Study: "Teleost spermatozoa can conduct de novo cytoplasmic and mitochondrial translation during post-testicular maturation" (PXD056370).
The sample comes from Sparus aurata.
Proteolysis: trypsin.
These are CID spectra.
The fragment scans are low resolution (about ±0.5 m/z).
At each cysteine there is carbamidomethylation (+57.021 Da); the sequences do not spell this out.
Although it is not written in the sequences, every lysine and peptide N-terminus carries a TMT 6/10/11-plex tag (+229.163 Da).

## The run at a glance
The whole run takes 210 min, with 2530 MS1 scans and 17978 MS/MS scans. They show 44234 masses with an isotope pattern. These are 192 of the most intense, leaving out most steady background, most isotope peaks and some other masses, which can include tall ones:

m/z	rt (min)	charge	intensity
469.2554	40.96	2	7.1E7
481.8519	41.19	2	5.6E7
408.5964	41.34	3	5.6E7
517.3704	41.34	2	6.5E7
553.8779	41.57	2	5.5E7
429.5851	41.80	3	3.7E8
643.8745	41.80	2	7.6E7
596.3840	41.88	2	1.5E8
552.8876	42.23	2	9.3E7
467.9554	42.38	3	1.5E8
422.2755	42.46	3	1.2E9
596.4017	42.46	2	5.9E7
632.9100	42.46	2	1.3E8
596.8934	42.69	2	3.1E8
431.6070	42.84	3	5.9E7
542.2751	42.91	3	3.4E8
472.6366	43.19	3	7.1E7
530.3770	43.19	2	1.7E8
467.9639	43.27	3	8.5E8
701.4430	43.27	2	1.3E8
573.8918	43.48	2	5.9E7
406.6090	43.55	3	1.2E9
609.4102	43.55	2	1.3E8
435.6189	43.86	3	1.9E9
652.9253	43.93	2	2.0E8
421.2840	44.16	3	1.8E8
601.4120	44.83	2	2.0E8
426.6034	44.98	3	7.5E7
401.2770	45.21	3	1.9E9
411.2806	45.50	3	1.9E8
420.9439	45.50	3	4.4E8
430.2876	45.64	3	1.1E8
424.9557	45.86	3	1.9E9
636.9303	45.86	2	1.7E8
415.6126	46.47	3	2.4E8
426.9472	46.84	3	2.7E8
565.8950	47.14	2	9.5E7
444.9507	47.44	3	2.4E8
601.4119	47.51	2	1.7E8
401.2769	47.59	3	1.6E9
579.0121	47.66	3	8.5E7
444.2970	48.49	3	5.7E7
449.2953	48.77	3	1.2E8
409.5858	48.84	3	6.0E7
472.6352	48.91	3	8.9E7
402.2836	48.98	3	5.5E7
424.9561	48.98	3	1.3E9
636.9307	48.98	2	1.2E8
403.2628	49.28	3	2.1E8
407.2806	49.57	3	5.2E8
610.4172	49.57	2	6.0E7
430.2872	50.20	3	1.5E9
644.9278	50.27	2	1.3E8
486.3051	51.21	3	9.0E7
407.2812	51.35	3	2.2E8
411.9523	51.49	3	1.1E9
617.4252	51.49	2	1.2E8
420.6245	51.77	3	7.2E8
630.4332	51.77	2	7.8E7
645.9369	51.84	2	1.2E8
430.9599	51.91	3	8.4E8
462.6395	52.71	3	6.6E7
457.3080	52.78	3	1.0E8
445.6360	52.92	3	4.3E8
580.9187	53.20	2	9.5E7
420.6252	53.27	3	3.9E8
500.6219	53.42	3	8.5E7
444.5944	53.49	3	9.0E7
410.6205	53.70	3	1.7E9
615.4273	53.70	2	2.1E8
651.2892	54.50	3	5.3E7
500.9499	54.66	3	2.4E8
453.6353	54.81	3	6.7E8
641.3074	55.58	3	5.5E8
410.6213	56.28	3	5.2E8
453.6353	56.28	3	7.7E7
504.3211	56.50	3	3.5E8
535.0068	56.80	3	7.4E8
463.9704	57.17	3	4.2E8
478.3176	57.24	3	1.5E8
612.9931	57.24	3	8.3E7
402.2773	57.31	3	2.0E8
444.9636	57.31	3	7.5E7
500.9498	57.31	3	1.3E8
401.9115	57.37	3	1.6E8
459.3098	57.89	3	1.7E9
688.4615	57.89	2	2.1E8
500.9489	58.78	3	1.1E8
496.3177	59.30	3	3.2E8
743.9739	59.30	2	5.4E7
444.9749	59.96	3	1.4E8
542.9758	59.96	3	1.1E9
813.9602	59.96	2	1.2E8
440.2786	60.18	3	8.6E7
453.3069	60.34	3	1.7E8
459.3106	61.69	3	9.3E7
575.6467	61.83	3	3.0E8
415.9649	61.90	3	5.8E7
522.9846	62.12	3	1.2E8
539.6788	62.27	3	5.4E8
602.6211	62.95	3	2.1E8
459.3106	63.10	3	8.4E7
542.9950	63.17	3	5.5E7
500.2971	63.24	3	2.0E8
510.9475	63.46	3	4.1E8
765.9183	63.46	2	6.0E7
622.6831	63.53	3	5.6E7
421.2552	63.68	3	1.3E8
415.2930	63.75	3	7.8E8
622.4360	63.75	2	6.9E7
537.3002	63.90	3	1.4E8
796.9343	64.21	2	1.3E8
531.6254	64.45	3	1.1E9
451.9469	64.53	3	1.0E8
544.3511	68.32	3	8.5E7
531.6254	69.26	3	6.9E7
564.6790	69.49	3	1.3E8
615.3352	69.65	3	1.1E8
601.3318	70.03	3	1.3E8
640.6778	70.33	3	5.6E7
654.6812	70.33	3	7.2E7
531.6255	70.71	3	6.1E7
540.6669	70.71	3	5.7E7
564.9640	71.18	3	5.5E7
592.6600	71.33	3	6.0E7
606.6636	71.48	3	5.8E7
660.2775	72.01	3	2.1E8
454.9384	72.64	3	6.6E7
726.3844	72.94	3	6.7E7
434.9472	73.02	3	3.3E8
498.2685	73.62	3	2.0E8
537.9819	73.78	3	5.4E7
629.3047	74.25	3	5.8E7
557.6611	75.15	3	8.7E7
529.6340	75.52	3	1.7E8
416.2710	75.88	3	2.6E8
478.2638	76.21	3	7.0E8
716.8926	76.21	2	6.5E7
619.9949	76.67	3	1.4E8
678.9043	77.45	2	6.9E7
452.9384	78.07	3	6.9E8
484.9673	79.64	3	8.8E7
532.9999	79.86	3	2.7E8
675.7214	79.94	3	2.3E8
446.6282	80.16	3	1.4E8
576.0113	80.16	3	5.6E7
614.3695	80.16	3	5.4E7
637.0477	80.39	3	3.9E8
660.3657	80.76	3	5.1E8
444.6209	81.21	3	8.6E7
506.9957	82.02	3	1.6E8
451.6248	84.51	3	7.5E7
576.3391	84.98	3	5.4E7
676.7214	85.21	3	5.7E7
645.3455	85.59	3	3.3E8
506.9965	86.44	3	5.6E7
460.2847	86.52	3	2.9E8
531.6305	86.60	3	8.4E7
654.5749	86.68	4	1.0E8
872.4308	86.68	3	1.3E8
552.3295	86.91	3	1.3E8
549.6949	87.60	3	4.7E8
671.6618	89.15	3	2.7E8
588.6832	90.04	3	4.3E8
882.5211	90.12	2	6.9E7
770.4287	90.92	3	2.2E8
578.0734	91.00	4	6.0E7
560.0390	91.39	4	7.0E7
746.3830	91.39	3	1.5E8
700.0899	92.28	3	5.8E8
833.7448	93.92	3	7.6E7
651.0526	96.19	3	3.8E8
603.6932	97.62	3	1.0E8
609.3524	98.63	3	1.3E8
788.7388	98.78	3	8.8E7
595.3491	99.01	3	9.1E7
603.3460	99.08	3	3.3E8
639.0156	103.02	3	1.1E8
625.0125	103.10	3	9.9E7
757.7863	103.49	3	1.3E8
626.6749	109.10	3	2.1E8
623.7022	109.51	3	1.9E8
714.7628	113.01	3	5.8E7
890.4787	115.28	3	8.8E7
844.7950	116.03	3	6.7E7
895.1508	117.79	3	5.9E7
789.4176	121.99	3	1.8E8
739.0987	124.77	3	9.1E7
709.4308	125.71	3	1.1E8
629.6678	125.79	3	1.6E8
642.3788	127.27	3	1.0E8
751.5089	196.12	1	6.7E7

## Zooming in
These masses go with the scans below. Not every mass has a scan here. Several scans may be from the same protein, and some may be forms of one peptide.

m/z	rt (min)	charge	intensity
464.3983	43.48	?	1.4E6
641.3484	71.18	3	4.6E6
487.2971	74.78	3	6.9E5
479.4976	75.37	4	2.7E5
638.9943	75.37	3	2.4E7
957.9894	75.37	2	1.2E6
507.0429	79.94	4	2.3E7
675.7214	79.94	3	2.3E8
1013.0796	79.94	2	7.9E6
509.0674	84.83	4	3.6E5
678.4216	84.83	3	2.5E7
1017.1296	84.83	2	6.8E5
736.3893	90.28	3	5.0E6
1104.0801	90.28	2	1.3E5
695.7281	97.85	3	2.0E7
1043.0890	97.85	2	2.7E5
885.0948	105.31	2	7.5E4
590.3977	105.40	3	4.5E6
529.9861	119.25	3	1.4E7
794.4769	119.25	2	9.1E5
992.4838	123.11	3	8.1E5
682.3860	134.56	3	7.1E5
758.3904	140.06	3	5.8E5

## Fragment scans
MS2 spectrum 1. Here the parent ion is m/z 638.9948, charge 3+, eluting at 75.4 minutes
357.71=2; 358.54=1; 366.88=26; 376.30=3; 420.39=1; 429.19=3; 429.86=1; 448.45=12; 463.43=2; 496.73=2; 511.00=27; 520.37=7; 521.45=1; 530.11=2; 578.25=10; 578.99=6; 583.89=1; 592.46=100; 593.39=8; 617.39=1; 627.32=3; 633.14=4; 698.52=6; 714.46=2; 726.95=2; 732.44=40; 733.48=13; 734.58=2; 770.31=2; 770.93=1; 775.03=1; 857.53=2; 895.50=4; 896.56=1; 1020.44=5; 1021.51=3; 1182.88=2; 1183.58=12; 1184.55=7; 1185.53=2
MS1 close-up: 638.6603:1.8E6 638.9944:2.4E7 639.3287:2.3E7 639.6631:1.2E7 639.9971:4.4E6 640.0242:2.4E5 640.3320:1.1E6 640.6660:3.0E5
Peak identities:
- 376.30: y1 +K
- 520.37: y3 +GS
- 732.44: y5 +PD
- 366.88: y5(2+)
- 895.50: y6 +Y
- 448.45: y6(2+)
- 857.53: b6
- 429.19: b6(2+)
- 1020.44: b7 +Y
- 511.00: b7(2+)
- 1183.58: b8 +Y
- 592.46: b8(2+)
- 698.52: b10(2+) +PD
- 726.95: b11(2+) +G
- 714.46: y5-18
- 633.14: p-18(3+)
- 521.45: y3 M+1
- 733.48: y5 M+1
- 896.56: y6 M+1
- 1021.51: b7 M+1
- 1184.55: b8 M+1
Candidates:
- HGQGTFYYPDGSK (99%)

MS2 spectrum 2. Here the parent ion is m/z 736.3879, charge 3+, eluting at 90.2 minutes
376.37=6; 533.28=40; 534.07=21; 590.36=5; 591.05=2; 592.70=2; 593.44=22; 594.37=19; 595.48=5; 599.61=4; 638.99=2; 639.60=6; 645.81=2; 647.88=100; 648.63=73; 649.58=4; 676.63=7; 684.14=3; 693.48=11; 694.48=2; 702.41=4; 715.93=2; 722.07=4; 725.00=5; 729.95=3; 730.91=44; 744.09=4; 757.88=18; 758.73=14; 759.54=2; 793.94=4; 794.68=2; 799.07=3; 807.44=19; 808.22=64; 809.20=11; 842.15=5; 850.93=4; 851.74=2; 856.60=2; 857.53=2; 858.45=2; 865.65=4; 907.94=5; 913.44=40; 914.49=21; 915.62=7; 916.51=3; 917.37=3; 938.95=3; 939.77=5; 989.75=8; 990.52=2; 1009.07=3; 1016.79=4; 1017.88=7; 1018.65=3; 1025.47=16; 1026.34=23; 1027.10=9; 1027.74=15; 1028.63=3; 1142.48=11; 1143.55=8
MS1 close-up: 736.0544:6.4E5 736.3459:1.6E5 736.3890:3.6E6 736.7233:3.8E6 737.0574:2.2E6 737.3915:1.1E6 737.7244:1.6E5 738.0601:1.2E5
Peak identities:
- 376.37: y1 +K
- 693.48: y4 +VSM
- 913.44: y6 +GY
- 1142.48: y8 +ND
- 808.22: y10(2+) +KD
- 865.65: y11(2+) +D
- 938.95: y12(2+) +F
- 593.44: b3 +TFD
- 533.28: b5(2+) +KD
- 590.36: b6(2+) +N
- 647.88: b7(2+) +D
- 757.88: b9(2+) +GY
- 807.44: b10(2+) +V
- 850.93: b11(2+) +S
- 694.48: y4 M+1
- 914.49: y6 M+1
- 1143.55: y8 M+1
Candidates:
- TFDKDNDGYVSMK (99%)

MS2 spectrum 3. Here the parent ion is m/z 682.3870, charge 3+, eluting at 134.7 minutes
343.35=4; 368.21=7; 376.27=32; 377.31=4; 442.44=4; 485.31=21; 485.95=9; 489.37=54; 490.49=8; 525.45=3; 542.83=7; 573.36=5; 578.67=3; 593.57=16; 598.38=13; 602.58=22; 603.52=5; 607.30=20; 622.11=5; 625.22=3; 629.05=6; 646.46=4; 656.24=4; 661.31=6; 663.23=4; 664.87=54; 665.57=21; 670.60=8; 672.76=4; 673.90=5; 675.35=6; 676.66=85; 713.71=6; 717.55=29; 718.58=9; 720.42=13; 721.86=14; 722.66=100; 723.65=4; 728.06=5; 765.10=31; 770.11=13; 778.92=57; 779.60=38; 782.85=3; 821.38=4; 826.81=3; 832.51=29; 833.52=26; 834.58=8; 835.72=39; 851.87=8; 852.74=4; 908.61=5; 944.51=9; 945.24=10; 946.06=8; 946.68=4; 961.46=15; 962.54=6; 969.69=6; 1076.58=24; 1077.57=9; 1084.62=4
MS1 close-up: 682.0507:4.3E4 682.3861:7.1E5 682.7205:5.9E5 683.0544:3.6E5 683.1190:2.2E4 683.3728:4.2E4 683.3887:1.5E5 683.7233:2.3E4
Peak identities:
- 376.27: y1 +K
- 489.37: y2 +L
- 602.58: y3 +I
- 717.55: y4 +D
- 832.51: y5 +D
- 969.69: y6 +H
- 485.31: y6(2+)
- 1084.62: y7 +D
- 542.83: y7(2+)
- 851.87: y12(2+)
- 343.35: b1 +I
- 442.44: b2 +V
- 573.36: b3 +M
- 720.42: b4 +F
- 961.46: b6 +IQ
- 1076.58: b7 +D
- 664.87: b9(2+) +HD
- 722.66: b10(2+) +D
- 778.92: b11(2+) +I
- 835.72: b12(2+) +L
- 944.51: b6-17
- 770.11: b11-18(2+)
- 607.30: b8(2+) or y8(2+)
- 676.66: p-18(3+)
- 377.31: y1 M+1
- 490.49: y2 M+1
- 603.52: y3 M+1
- 718.58: y4 M+1
- 962.54: b6 M+1
- 1077.57: b7 M+1
Candidates:
- IVMFIQDHDDILK (99%)

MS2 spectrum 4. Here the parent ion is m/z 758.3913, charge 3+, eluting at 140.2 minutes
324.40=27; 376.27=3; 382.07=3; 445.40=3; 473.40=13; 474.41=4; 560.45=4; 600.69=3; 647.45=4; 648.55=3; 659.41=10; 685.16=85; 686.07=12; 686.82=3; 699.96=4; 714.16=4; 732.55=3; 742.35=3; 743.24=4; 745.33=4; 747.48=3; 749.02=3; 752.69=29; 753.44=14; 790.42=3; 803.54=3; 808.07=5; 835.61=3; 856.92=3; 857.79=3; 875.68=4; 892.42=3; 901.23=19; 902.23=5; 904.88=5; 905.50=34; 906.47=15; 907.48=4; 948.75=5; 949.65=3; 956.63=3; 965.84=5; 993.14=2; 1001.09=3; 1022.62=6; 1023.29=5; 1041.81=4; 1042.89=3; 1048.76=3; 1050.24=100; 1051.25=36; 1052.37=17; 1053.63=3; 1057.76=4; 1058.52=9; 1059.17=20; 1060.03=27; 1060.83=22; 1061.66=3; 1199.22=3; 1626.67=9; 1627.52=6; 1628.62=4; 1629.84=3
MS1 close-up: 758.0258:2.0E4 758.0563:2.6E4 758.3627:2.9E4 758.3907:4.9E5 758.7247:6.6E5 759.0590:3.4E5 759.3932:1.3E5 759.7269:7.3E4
Peak identities:
- 647.45: y3 +KDR
- 324.40: y3(2+)
- 875.68: y5 +LD
- 685.16: y9(2+)
- 742.35: y10(2+) +D
- 808.07: y11(2+) +M
- 901.23: y13(2+) +SV
- 965.84: y14(2+) +E
- 473.40: b2 +NE
- 560.45: b3 +S
- 659.41: b4 +V
- 790.42: b5 +M
- 905.50: b6 +D
- 699.96: b10(2+)
- 1626.67: b12 +LD
- 1050.24: b14(2+) +KD
- 747.48: b11-18(2+)
- 445.40: a2
- 752.69: p-18(3+)
- 474.41: b2 M+1
- 906.47: b6 M+1
- 1627.52: b12 M+1
Candidates:
- NESVMDFFQALDKDR (99%)

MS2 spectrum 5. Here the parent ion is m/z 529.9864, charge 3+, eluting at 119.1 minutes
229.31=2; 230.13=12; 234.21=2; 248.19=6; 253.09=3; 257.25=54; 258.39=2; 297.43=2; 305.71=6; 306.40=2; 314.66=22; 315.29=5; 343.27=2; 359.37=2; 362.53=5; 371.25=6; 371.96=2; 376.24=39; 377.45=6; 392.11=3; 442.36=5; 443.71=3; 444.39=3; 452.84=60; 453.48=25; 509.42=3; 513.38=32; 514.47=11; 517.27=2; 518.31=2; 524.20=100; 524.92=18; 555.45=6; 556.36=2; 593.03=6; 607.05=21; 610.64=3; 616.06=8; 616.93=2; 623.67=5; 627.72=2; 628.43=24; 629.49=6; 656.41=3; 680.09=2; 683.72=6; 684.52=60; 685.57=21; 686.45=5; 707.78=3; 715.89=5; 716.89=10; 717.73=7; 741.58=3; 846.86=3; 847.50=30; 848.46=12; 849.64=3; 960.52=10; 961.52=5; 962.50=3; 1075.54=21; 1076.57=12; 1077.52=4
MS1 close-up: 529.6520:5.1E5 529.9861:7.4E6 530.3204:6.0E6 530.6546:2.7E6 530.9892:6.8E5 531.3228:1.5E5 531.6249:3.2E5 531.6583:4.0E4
Peak identities:
- 376.24: y1 +K
- 513.38: y2 +H
- 257.25: y2(2+)
- 628.43: y3 +D
- 314.66: y3(2+)
- 741.58: y4 +L
- 371.25: y4(2+)
- 452.84: y5(2+) +Y
- 343.27: b1 +I
- 442.36: b2 +V
- 555.45: b3 +L
- 684.52: b4 +E
- 847.50: b5 +Y
- 960.52: b6 +L
- 1075.54: b7 +D
- 607.05: b8(2+) +H
- 315.29: a1
- 524.20: p-18(3+)
- 514.47: y2 M+1
- 556.36: b3 M+1
- 629.49: y3 M+1
- 685.57: b4 M+1
- 848.46: b5 M+1
- 961.52: b6 M+1
- 1076.57: b7 M+1
Candidates:
- IVLEYLDHK (99%)

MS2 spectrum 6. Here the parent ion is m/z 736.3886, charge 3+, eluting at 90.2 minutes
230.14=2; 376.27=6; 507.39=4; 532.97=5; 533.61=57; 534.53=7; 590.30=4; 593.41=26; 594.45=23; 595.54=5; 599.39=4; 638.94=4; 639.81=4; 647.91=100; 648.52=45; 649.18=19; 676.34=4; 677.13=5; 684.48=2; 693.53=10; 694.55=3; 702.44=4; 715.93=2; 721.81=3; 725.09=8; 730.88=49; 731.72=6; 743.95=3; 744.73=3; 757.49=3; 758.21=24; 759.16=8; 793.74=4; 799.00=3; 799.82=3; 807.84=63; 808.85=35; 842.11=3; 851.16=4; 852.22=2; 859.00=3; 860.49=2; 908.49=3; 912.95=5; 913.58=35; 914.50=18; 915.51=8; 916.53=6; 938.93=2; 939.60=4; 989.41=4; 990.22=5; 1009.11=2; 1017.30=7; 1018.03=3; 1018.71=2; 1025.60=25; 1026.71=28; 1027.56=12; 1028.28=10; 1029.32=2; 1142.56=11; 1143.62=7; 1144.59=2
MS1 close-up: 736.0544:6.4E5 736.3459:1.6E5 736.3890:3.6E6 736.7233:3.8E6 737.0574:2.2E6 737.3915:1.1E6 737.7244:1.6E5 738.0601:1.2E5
Same precursor as scan 2 and at about the same time. Recurring here: that scan's b5(2+), b7(2+), b9(2+), b11(2+), y1, y4, y6 and y8.
Peak identities:
- 376.27: y1 +K
- 507.39: y2 +M
- 594.45: y3 +S
- 693.53: y4 +V
- 913.58: y6 +GY
- 1142.56: y8 +ND
- 593.41: b3 +TFD
- 533.61: b5(2+) +KD
- 647.91: b7(2+) +ND
- 758.21: b9(2+) +GY
- 851.16: b11(2+) +VS
- 807.84: b10(2+) or y10(2+)
- 595.54: y3 M+1
- 694.55: y4 M+1
- 914.50: y6 M+1
- 1143.62: y8 M+1
Candidates:
- TFDKDNDGYVSMK (99%)

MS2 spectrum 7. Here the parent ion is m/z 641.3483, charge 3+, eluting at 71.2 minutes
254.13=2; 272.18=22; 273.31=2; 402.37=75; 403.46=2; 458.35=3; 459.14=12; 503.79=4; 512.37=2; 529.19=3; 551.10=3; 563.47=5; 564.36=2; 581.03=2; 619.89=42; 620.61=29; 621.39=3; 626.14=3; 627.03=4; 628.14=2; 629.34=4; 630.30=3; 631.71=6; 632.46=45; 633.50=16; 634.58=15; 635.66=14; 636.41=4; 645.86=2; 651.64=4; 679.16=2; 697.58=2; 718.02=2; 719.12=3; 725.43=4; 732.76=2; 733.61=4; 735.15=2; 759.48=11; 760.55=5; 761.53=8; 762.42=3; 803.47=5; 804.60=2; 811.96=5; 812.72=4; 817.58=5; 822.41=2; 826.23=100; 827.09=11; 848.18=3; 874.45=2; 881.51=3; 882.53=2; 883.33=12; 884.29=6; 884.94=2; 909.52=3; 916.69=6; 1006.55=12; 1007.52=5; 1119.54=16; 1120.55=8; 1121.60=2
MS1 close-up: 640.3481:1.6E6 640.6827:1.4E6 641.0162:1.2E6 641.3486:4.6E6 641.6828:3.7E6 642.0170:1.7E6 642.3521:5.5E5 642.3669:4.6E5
Peak identities:
- 272.18: y2 +PR
- 458.35: y4 +GE
- 822.41: y7 +SNY
- 909.52: y8 +S
- 1006.55: y9 +P
- 503.79: y9(2+)
- 1119.54: y10 +I
- 803.47: b3 +KTD
- 402.37: b3(2+)
- 916.69: b4 +I
- 459.14: b4(2+)
- 761.53: b10(2+)
- 826.23: b11(2+) +E
- 804.60: b3 M+1
- 1007.52: y9 M+1
- 1120.55: y10 M+1
Candidates:
- KTDIPSSNYGEPR (99%)

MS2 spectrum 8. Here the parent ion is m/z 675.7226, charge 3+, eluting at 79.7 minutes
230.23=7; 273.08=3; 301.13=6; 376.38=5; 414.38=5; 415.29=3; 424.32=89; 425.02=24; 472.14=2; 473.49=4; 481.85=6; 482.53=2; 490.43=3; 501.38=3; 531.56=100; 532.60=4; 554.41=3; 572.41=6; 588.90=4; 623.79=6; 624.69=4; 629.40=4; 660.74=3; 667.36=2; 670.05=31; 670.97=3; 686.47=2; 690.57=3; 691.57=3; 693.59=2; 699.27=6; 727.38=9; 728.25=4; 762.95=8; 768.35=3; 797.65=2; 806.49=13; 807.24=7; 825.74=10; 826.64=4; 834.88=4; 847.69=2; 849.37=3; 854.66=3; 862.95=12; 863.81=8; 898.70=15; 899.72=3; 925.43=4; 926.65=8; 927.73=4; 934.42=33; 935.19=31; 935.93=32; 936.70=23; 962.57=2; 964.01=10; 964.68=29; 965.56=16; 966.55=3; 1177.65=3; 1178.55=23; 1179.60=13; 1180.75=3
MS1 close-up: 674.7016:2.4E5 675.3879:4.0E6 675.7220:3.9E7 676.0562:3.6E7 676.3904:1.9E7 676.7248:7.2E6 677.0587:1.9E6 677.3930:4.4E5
Peak identities:
- 376.38: y1 +K
- 490.43: y2 +N
- 847.69: y3 +K
- 424.32: y3(2+)
- 962.57: y4 +D
- 531.56: y5(2+) +V
- 588.90: y6(2+) +D
- 727.38: y9(2+) +GGY
- 762.95: y10(2+) +A
- 806.49: y11(2+) +S
- 862.95: y12(2+) +L
- 301.13: b1 +A
- 414.38: b2 +L
- 501.38: b3 +S
- 572.41: b4 +A
- 629.40: b5 +G
- 686.47: b6 +G
- 849.37: b7 +Y
- 964.68: b8 +D
- 1178.55: b10 +VD
- 825.74: b12(2+) +KN
- 554.41: b4-18
- 670.05: p-18(3+)
- 965.56: b8 M+1
- 1179.60: b10 M+1
Candidates:
- ALSAGGYDVDKNK (99%)

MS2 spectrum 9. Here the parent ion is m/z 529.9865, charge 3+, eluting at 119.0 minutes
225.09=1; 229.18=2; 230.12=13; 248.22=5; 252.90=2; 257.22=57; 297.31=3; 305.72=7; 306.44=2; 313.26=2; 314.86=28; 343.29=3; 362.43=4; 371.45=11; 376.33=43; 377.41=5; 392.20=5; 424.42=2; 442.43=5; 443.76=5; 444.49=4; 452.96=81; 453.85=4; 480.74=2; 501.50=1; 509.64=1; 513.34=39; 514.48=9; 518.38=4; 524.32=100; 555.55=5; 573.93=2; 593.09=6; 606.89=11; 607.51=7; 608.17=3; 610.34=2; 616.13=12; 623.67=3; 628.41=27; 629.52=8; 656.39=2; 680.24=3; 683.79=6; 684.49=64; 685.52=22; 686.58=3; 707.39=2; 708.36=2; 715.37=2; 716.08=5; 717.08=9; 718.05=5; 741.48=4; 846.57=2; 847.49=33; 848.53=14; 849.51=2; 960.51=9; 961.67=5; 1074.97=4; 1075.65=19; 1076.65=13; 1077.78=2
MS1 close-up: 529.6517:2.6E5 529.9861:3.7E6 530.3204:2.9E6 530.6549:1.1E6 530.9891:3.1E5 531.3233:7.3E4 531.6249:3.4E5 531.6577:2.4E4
The same precursor as scan 5 and at about the same time. Shared peaks include that scan's y1, y2, y2(2+), y3, y3(2+), y4, y4(2+) and y5(2+).
Peak identities:
- 376.33: y1 +K
- 513.34: y2 +H
- 257.22: y2(2+)
- 628.41: y3 +D
- 314.86: y3(2+)
- 741.48: y4 +L
- 371.45: y4(2+)
- 452.96: y5(2+) +Y
- 573.93: y7(2+) +LE
- 343.29: b1 +I
- 442.43: b2 +V
- 555.55: b3 +L
- 684.49: b4 +E
- 847.49: b5 +Y
- 960.51: b6 +L
- 1075.65: b7 +D
- 606.89: b8(2+) +H
- 610.34: y3-18
- 443.76: y5-18(2+)
- 524.32: p-18(3+)
- 377.41: y1 M+1
- 514.48: y2 M+1
- 629.52: y3 M+1
- 685.52: b4 M+1
- 848.53: b5 M+1
- 961.67: b6 M+1
- 1076.65: b7 M+1
Candidates:
- IVLEYLDHK (99%)

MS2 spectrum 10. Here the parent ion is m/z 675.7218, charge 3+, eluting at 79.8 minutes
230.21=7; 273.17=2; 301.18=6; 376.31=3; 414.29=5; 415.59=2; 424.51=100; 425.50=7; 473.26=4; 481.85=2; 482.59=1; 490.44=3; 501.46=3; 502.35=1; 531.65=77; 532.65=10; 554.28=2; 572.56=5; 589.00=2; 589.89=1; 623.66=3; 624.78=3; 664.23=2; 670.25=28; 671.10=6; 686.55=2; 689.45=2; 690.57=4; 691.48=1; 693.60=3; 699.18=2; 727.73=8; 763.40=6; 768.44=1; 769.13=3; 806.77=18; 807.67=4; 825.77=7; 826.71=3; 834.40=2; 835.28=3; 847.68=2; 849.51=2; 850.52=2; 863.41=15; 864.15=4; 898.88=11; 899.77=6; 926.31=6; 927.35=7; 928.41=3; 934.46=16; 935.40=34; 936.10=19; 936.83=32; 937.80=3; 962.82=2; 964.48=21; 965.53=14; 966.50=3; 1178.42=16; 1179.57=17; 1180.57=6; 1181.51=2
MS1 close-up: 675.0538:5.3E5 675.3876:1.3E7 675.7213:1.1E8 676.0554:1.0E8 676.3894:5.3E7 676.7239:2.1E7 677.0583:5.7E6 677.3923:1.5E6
The same precursor as scan 8 and at about the same time. The peaks in common include scan 8's b8, b10, y1, y2, y3(2+), y6(2+), y11(2+) and y12(2+).
Peak identities:
- 376.31: y1 +K
- 490.44: y2 +N
- 424.51: y3(2+) +K
- 481.85: y4(2+) +D
- 589.00: y6(2+) +DV
- 806.77: y11(2+)
- 863.41: y12(2+) +L
- 301.18: b1 +A
- 414.29: b2 +L
- 501.46: b3 +S
- 686.55: b6 +AGG
- 849.51: b7 +Y
- 964.48: b8 +D
- 1178.42: b10 +VD
- 965.53: b8 M+1
Candidates:
- ALSAGGYDVDKNK (99%)

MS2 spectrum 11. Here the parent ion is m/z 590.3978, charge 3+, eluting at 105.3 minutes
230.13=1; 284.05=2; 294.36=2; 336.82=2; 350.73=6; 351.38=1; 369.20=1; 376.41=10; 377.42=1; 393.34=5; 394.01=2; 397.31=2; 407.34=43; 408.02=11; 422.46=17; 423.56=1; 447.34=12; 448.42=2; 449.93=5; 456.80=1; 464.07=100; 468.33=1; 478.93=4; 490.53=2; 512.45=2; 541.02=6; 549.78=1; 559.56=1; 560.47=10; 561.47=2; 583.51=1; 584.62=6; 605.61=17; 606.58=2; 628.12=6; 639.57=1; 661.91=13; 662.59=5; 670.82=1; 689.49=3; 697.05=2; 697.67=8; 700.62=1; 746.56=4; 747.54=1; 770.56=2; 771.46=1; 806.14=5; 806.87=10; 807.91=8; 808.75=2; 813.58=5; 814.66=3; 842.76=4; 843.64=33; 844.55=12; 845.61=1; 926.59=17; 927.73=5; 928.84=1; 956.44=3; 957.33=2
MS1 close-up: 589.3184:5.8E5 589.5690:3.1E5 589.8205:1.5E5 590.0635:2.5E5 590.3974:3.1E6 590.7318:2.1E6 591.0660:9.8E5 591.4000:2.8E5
Peak identities:
- 376.41: y1 +K
- 447.34: y2 +A
- 560.47: y3 +L
- 689.49: y4 +Q(+0.98)
- 843.64: y6 +GP
- 422.46: y6(2+)
- 956.44: y7 +I
- 478.93: y7(2+)
- 813.58: b3 +LLK
- 407.34: b3(2+)
- 926.59: b4 +I
- 464.07: b4(2+)
- 541.02: b6(2+) +GP
- 605.61: b7(2+) +Q(+0.98)
- 661.91: b8(2+) +L
- 697.67: b9(2+) +A
- 584.62: p-18(3+)
- 377.42: y1 M+1
- 448.42: y2 M+1
- 561.47: y3 M+1
- 814.66: b3 M+1
- 844.55: y6 M+1
- 927.73: b4 M+1
- 957.33: y7 M+1
Candidates:
- LLKIGPQ(+0.98)LAK (90%)
- LLKIPGQ(+0.98)LAK (5%)

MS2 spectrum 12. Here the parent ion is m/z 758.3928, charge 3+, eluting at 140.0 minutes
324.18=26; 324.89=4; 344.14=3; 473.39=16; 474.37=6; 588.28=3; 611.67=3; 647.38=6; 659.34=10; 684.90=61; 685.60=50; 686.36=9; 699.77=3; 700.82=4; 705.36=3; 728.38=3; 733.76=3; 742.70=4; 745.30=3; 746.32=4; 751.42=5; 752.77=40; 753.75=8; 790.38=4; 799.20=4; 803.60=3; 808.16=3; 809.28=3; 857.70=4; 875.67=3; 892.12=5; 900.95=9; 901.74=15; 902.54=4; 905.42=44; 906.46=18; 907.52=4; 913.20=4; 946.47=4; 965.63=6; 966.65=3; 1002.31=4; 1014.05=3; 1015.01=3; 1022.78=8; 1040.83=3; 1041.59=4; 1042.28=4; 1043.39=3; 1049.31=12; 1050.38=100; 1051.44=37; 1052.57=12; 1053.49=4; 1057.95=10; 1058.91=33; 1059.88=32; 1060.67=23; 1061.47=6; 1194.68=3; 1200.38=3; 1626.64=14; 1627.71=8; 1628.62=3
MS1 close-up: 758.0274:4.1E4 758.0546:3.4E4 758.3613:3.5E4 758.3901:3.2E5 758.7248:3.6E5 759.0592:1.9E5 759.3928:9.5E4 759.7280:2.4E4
Same precursor as scan 4 and at about the same time. Recurring here: that scan's y3, y3(2+), y5, y9(2+), y10(2+), y11(2+), y13(2+) and y14(2+).
Peak identities:
- 647.38: y3 +KDR
- 324.18: y3(2+)
- 875.67: y5 +LD
- 946.47: y6 +A
- 611.67: y8(2+) +FQ
- 684.90: y9(2+) +F
- 742.70: y10(2+) +D
- 808.16: y11(2+) +M
- 900.95: y13(2+) +SV
- 965.63: y14(2+) +E
- 344.14: b1 +N
- 473.39: b2 +E
- 659.34: b4 +SV
- 790.38: b5 +M
- 905.42: b6 +D
- 699.77: b10(2+)
- 1626.64: b12 +LD
- 1050.38: b14(2+) +KD
- 752.77: p-18(3+)
- 474.37: b2 M+1
- 906.46: b6 M+1
- 1627.71: b12 M+1
Candidates:
- NESVMDFFQALDKDR (99%)

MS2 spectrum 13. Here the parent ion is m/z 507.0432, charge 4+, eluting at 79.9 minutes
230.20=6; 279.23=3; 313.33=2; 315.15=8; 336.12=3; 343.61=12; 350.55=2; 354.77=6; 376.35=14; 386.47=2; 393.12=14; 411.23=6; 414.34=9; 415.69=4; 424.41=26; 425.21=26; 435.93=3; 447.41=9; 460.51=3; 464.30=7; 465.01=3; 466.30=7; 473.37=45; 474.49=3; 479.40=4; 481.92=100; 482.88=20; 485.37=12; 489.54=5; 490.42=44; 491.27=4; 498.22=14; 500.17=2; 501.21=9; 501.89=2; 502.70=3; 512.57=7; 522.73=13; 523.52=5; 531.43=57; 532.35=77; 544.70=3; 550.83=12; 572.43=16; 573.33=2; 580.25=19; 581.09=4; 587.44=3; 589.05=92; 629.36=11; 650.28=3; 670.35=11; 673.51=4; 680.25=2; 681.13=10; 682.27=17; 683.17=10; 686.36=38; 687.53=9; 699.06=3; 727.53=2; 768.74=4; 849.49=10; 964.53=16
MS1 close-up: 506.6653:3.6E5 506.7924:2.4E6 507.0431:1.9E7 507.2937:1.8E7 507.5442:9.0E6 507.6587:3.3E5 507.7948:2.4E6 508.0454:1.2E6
Same neutral mass as scan 10, in a different charge state and at about the same time. The peaks in common include scan 10's b6, b7, b8, y1, y2, y3(2+), y4(2+) and y6(2+).
Peak identities:
- 376.35: y1 +K
- 490.42: y2 +N
- 424.41: y3(2+) +K
- 481.92: y4(2+) +D
- 531.43: y5(2+) +V
- 589.05: y6(2+) +D
- 393.12: y6(3+)
- 670.35: y7(2+) +Y
- 447.41: y7(3+)
- 699.06: y8(2+) +G
- 727.53: y9(2+) +G
- 485.37: y9(3+)
- 414.34: b2 +AL
- 572.43: b4 +SA
- 629.36: b5 +G
- 686.36: b6 +G
- 343.61: b6(2+)
- 849.49: b7 +Y
- 425.21: b7(2+)
- 964.53: b8 +D
- 532.35: b9(2+) +V
- 473.37: a3
- 491.27: y2 M+1
- 573.33: b4 M+1
- 687.53: b6 M+1
Candidates:
- ALSAGGYDVDKNK (99%)

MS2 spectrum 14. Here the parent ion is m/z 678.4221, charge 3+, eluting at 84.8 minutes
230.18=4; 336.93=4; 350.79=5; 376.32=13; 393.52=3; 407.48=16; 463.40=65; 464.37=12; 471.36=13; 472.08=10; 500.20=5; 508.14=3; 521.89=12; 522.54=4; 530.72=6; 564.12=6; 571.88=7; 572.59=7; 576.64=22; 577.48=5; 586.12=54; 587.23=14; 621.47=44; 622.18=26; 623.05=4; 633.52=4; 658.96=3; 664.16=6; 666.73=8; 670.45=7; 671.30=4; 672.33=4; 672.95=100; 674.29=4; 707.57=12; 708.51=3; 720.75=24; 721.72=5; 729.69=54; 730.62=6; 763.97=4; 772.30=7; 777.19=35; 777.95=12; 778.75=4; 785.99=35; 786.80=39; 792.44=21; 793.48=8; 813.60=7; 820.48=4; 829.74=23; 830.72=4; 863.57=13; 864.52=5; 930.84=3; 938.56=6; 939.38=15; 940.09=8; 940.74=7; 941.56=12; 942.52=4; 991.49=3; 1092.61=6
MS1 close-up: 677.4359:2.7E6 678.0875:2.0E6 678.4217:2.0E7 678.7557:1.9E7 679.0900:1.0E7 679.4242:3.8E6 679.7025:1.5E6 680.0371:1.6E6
Peak identities:
- 376.32: y1 +K
- 463.40: y2 +S
- 576.64: y3 +I
- 792.44: y5 +DT
- 863.57: y6 +A
- 991.49: y7 +Q
- 1092.61: y8 +T
- 813.60: b3 +KLI
- 407.48: b3(2+)
- 941.56: b4 +Q
- 471.36: b4(2+)
- 521.89: b5(2+) +T
- 586.12: b6(2+) +Q
- 621.47: b7(2+) +A
- 729.69: b9(2+) +DT
- 785.99: b10(2+) +I
- 829.74: b11(2+) +S
- 720.75: b9-18(2+)
- 777.19: b10-18(2+)
- 464.37: y2 M+1
- 577.48: y3 M+1
- 793.48: y5 M+1
- 864.52: y6 M+1
- 942.52: b4 M+1
Candidates:
- KLIQTQADTISK (99%)

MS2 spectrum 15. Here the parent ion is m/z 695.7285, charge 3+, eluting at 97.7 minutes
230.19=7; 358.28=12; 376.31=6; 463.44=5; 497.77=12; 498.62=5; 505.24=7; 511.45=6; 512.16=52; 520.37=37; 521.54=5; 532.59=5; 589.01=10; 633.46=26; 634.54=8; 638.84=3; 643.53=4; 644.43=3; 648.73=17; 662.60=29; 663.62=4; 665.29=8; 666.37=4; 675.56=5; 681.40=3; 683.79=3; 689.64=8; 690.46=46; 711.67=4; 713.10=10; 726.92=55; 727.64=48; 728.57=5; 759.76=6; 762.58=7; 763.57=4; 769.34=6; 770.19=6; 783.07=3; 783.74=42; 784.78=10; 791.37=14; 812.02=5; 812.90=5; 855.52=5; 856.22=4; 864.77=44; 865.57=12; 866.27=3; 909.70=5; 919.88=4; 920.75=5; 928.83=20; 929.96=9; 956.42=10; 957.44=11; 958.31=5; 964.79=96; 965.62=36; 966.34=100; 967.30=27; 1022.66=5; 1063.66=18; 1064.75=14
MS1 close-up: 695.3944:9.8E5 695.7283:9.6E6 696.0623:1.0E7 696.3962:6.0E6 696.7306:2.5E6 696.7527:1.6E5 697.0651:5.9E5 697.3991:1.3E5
Peak identities:
- 376.31: y1 +K
- 463.44: y2 +S
- 520.37: y3 +G
- 633.46: y4 +I
- 762.58: y5 +E
- 909.70: y6 +F
- 1063.66: y8 +PG
- 532.59: y8(2+)
- 791.37: y10(2+) +CK
- 864.77: y11(2+) +F
- 358.28: b1 +Q
- 505.24: b2 +F
- 665.29: b3 +C
- 1022.66: b4 +K
- 512.16: b4(2+)
- 589.01: b6(2+) +PG
- 662.60: b7(2+) +F
- 726.92: b8(2+) +E
- 783.74: b9(2+) +I
- 812.02: b10(2+) +G
- 521.54: y3 M+1
- 634.54: y4 M+1
- 666.37: b3 M+1
- 763.57: y5 M+1
- 1064.75: y8 M+1
Candidates:
- QFCKPGFEIGSK (99%)

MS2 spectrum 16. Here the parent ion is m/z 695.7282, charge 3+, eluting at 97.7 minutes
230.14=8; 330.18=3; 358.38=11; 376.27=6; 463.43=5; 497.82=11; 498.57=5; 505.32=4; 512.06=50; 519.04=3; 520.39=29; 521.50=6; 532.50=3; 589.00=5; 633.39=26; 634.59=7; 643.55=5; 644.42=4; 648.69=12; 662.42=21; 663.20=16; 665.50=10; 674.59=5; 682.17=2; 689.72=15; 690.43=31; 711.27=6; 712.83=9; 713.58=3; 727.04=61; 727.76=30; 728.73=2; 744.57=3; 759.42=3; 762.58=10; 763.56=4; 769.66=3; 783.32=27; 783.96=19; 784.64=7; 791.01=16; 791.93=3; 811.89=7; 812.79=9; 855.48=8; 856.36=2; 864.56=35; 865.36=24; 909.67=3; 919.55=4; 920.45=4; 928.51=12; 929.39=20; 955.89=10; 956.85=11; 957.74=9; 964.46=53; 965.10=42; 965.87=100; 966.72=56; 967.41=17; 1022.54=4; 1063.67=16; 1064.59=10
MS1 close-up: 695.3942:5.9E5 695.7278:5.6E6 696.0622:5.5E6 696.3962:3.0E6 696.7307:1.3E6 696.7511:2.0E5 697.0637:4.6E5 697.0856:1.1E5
Same precursor as scan 15 and at about the same time. Recurring here: that scan's y3, y4, y5, y6, y8, y8(2+), y10(2+) and y11(2+).
Peak identities:
- 376.27: y1 +K
- 463.43: y2 +S
- 520.39: y3 +G
- 633.39: y4 +I
- 762.58: y5 +E
- 909.67: y6 +F
- 1063.67: y8 +PG
- 532.50: y8(2+)
- 711.27: y9(2+) +K
- 791.01: y10(2+) +C
- 864.56: y11(2+) +F
- 358.38: b1 +Q
- 505.32: b2 +F
- 665.50: b3 +C
- 1022.54: b4 +K
- 512.06: b4(2+)
- 589.00: b6(2+) +PG
- 662.42: b7(2+) +F
- 727.04: b8(2+) +E
- 783.32: b9(2+) +I
- 744.57: y5-18
- 521.50: y3 M+1
- 634.59: y4 M+1
- 763.56: y5 M+1
- 1064.59: y8 M+1
Candidates:
- QFCKPGFEIGSK (99%)

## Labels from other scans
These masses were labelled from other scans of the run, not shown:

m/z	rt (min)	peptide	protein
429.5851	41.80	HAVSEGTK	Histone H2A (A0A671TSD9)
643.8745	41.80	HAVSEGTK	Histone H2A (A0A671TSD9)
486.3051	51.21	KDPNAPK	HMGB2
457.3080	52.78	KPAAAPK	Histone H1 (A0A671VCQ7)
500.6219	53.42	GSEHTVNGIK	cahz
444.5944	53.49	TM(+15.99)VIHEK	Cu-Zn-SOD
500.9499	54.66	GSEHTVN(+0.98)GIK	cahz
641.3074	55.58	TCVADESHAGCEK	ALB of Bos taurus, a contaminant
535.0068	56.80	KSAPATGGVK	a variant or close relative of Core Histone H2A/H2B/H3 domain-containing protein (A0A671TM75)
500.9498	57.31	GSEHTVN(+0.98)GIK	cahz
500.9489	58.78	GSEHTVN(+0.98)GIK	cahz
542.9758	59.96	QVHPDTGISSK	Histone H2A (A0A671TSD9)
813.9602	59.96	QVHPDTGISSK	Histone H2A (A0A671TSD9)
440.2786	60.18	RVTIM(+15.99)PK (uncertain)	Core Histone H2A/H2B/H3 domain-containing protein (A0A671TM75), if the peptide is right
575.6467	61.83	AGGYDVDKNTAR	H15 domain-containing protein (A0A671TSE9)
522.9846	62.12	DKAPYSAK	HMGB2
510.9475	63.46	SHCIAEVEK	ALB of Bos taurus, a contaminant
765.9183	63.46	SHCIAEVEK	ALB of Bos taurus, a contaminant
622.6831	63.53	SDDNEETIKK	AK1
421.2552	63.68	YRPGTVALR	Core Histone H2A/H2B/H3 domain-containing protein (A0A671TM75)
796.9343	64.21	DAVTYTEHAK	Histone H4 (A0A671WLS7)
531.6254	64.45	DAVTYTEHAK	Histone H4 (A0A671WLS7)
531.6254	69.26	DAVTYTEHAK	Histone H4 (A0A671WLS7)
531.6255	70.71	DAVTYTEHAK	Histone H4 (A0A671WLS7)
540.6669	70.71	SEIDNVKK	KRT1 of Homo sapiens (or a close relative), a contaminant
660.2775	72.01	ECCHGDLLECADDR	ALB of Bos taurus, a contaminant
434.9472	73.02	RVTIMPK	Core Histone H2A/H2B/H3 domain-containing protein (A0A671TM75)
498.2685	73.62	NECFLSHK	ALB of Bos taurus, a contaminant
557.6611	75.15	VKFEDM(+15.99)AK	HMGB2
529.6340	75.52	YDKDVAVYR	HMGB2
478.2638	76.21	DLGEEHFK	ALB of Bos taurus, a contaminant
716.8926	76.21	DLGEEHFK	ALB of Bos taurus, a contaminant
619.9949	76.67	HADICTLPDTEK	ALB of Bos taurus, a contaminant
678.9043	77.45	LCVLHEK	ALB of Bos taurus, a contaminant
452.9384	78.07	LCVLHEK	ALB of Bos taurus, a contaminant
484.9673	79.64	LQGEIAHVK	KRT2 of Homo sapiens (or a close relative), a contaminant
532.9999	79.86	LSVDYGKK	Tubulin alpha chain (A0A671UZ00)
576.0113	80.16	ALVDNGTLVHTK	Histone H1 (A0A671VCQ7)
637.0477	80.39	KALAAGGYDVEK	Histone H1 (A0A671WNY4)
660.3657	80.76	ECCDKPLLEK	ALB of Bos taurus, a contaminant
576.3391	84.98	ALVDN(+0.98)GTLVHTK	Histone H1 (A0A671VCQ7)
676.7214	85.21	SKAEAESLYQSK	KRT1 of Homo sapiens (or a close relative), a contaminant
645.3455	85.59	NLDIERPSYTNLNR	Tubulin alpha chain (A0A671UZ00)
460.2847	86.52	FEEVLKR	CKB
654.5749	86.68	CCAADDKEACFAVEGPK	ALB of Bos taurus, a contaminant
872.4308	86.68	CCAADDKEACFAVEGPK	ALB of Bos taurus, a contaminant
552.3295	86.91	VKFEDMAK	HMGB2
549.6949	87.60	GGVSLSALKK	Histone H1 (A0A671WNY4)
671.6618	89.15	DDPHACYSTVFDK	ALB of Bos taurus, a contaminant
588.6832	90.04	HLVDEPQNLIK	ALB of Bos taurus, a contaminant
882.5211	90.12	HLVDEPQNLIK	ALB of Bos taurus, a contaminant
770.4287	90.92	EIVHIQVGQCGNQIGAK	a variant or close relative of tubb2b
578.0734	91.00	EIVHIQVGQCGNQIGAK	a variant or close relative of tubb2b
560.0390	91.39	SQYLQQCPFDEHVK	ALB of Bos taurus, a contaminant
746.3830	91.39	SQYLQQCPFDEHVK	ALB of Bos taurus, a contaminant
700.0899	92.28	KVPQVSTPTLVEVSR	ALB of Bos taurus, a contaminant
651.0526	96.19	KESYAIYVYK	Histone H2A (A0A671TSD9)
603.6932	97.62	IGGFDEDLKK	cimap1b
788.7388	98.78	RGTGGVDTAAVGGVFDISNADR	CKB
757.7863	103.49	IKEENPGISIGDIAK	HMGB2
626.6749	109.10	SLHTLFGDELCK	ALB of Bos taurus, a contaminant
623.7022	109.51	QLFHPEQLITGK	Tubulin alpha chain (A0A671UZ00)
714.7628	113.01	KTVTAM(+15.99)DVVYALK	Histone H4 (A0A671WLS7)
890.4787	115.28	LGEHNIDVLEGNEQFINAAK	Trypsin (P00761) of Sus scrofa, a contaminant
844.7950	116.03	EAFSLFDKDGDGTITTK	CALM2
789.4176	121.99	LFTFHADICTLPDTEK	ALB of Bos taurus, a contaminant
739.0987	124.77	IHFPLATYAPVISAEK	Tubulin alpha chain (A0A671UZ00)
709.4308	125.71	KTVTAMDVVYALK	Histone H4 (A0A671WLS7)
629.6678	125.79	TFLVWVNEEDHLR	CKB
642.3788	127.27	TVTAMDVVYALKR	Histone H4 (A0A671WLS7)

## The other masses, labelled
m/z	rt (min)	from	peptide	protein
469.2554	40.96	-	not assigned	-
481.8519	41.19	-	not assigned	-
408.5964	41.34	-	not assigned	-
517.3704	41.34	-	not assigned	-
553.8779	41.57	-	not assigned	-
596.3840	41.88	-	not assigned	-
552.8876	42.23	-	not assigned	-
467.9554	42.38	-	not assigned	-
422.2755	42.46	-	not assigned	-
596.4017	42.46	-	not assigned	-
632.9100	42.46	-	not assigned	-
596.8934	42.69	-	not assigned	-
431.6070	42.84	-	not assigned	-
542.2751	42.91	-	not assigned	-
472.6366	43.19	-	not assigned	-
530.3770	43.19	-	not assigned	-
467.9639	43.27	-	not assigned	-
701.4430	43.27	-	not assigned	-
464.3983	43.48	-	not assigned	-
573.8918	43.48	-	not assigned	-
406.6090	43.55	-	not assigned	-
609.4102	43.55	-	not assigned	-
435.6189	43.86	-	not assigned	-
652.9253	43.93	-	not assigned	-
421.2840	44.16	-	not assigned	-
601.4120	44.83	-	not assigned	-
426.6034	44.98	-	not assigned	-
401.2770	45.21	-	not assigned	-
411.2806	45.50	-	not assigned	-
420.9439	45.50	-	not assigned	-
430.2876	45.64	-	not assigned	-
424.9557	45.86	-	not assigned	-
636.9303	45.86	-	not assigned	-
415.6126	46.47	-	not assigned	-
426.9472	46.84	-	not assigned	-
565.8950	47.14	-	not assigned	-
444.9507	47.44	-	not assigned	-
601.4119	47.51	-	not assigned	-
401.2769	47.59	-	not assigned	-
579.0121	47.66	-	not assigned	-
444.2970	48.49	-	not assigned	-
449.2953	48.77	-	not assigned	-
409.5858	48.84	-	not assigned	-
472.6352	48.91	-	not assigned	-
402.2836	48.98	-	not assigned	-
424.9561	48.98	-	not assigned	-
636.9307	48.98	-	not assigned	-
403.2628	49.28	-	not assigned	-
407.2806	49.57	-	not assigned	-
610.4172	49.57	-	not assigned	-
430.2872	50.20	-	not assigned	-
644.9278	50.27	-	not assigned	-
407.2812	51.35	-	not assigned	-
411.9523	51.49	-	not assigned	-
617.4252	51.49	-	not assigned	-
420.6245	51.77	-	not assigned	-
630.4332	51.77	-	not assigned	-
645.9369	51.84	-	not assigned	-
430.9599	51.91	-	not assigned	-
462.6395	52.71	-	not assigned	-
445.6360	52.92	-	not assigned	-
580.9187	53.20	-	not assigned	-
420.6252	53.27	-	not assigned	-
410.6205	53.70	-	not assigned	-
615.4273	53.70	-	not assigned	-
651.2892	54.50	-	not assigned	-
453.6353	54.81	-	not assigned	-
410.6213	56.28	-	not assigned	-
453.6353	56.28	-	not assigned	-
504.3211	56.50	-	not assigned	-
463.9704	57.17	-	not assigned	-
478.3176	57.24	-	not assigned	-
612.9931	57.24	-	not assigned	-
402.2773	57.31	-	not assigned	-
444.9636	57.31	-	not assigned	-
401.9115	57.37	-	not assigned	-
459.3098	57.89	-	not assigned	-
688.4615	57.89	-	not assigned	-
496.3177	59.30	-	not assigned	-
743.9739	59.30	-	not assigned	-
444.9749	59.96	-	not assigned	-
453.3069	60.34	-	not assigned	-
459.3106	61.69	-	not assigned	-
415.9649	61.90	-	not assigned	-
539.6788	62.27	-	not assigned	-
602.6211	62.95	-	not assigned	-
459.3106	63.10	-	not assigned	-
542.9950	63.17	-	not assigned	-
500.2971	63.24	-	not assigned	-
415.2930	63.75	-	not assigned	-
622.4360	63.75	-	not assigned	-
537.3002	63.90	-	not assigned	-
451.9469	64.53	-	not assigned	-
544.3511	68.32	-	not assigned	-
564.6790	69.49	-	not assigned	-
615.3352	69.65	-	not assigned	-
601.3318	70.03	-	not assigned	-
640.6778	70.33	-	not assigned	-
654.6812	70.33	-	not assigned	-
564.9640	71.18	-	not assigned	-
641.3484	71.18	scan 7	KTDIPSSNYGEPR	SLC44A5
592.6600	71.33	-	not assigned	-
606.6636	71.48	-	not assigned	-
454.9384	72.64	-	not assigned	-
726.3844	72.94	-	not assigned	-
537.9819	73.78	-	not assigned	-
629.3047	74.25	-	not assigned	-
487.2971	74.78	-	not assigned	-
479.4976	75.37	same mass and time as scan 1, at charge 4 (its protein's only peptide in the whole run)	HGQGTFYYPDGSK	RSPH1 (rests on one peptide)
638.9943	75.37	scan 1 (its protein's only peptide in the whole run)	HGQGTFYYPDGSK	RSPH1 (rests on one peptide)
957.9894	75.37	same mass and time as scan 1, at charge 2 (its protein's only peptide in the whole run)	HGQGTFYYPDGSK	RSPH1 (rests on one peptide)
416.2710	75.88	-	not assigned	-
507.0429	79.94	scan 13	ALSAGGYDVDKNK	Histone H1 (A0A671TIL1)
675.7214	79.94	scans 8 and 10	ALSAGGYDVDKNK	Histone H1 (A0A671TIL1)
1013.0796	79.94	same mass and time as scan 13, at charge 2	ALSAGGYDVDKNK	Histone H1 (A0A671TIL1)
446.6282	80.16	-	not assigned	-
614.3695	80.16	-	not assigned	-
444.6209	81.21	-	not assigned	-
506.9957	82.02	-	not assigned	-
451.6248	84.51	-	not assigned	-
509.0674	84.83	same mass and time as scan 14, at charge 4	KLIQTQADTISK	CLXN
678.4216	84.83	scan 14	KLIQTQADTISK	CLXN
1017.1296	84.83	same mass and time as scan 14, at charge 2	KLIQTQADTISK	CLXN
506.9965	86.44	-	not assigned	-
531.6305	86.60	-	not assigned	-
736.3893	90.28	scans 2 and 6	TFDKDNDGYVSMK	CLXN
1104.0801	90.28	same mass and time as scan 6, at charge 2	TFDKDNDGYVSMK	CLXN
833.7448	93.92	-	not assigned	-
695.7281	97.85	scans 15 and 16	QFCKPGFEIGSK	SLC44A5
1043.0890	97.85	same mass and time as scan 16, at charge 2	QFCKPGFEIGSK	SLC44A5
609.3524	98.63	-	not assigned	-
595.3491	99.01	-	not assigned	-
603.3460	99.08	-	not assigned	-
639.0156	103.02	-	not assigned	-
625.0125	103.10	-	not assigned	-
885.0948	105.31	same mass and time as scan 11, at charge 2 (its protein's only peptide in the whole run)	LLKIGPQ(+0.98)LAK	MACF1 (rests on one peptide)
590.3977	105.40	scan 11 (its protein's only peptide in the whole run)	LLKIGPQ(+0.98)LAK	MACF1 (rests on one peptide)
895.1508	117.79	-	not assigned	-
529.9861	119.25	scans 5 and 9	IVLEYLDHK	SLC44A5
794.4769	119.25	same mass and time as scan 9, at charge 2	IVLEYLDHK	SLC44A5
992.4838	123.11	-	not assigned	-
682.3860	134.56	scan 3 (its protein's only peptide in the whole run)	IVMFIQDHDDILK	Cilia- and flagella-associated protein 73-like (A0A671UAR3) (rests on one peptide)
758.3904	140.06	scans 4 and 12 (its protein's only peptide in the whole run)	NESVMDFFQALDKDR	Leucine-rich repeat-containing protein 74A-like (A0A671V0Y4) (rests on one peptide)
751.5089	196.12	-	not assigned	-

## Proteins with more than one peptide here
- Scans 2, 6 and 14: 2 peptides of Calaxin (CLXN, A0A671UD32). These scans cover residues 10-21 and 82-94 of its 215 residues.
- Scans 5, 7, 9, 15 and 16: 3 peptides of Choline transporter-like protein (SLC44A5, A0A671UY88). These scans cover residues 4-16, 137-148 and 533-541 of its 722 residues.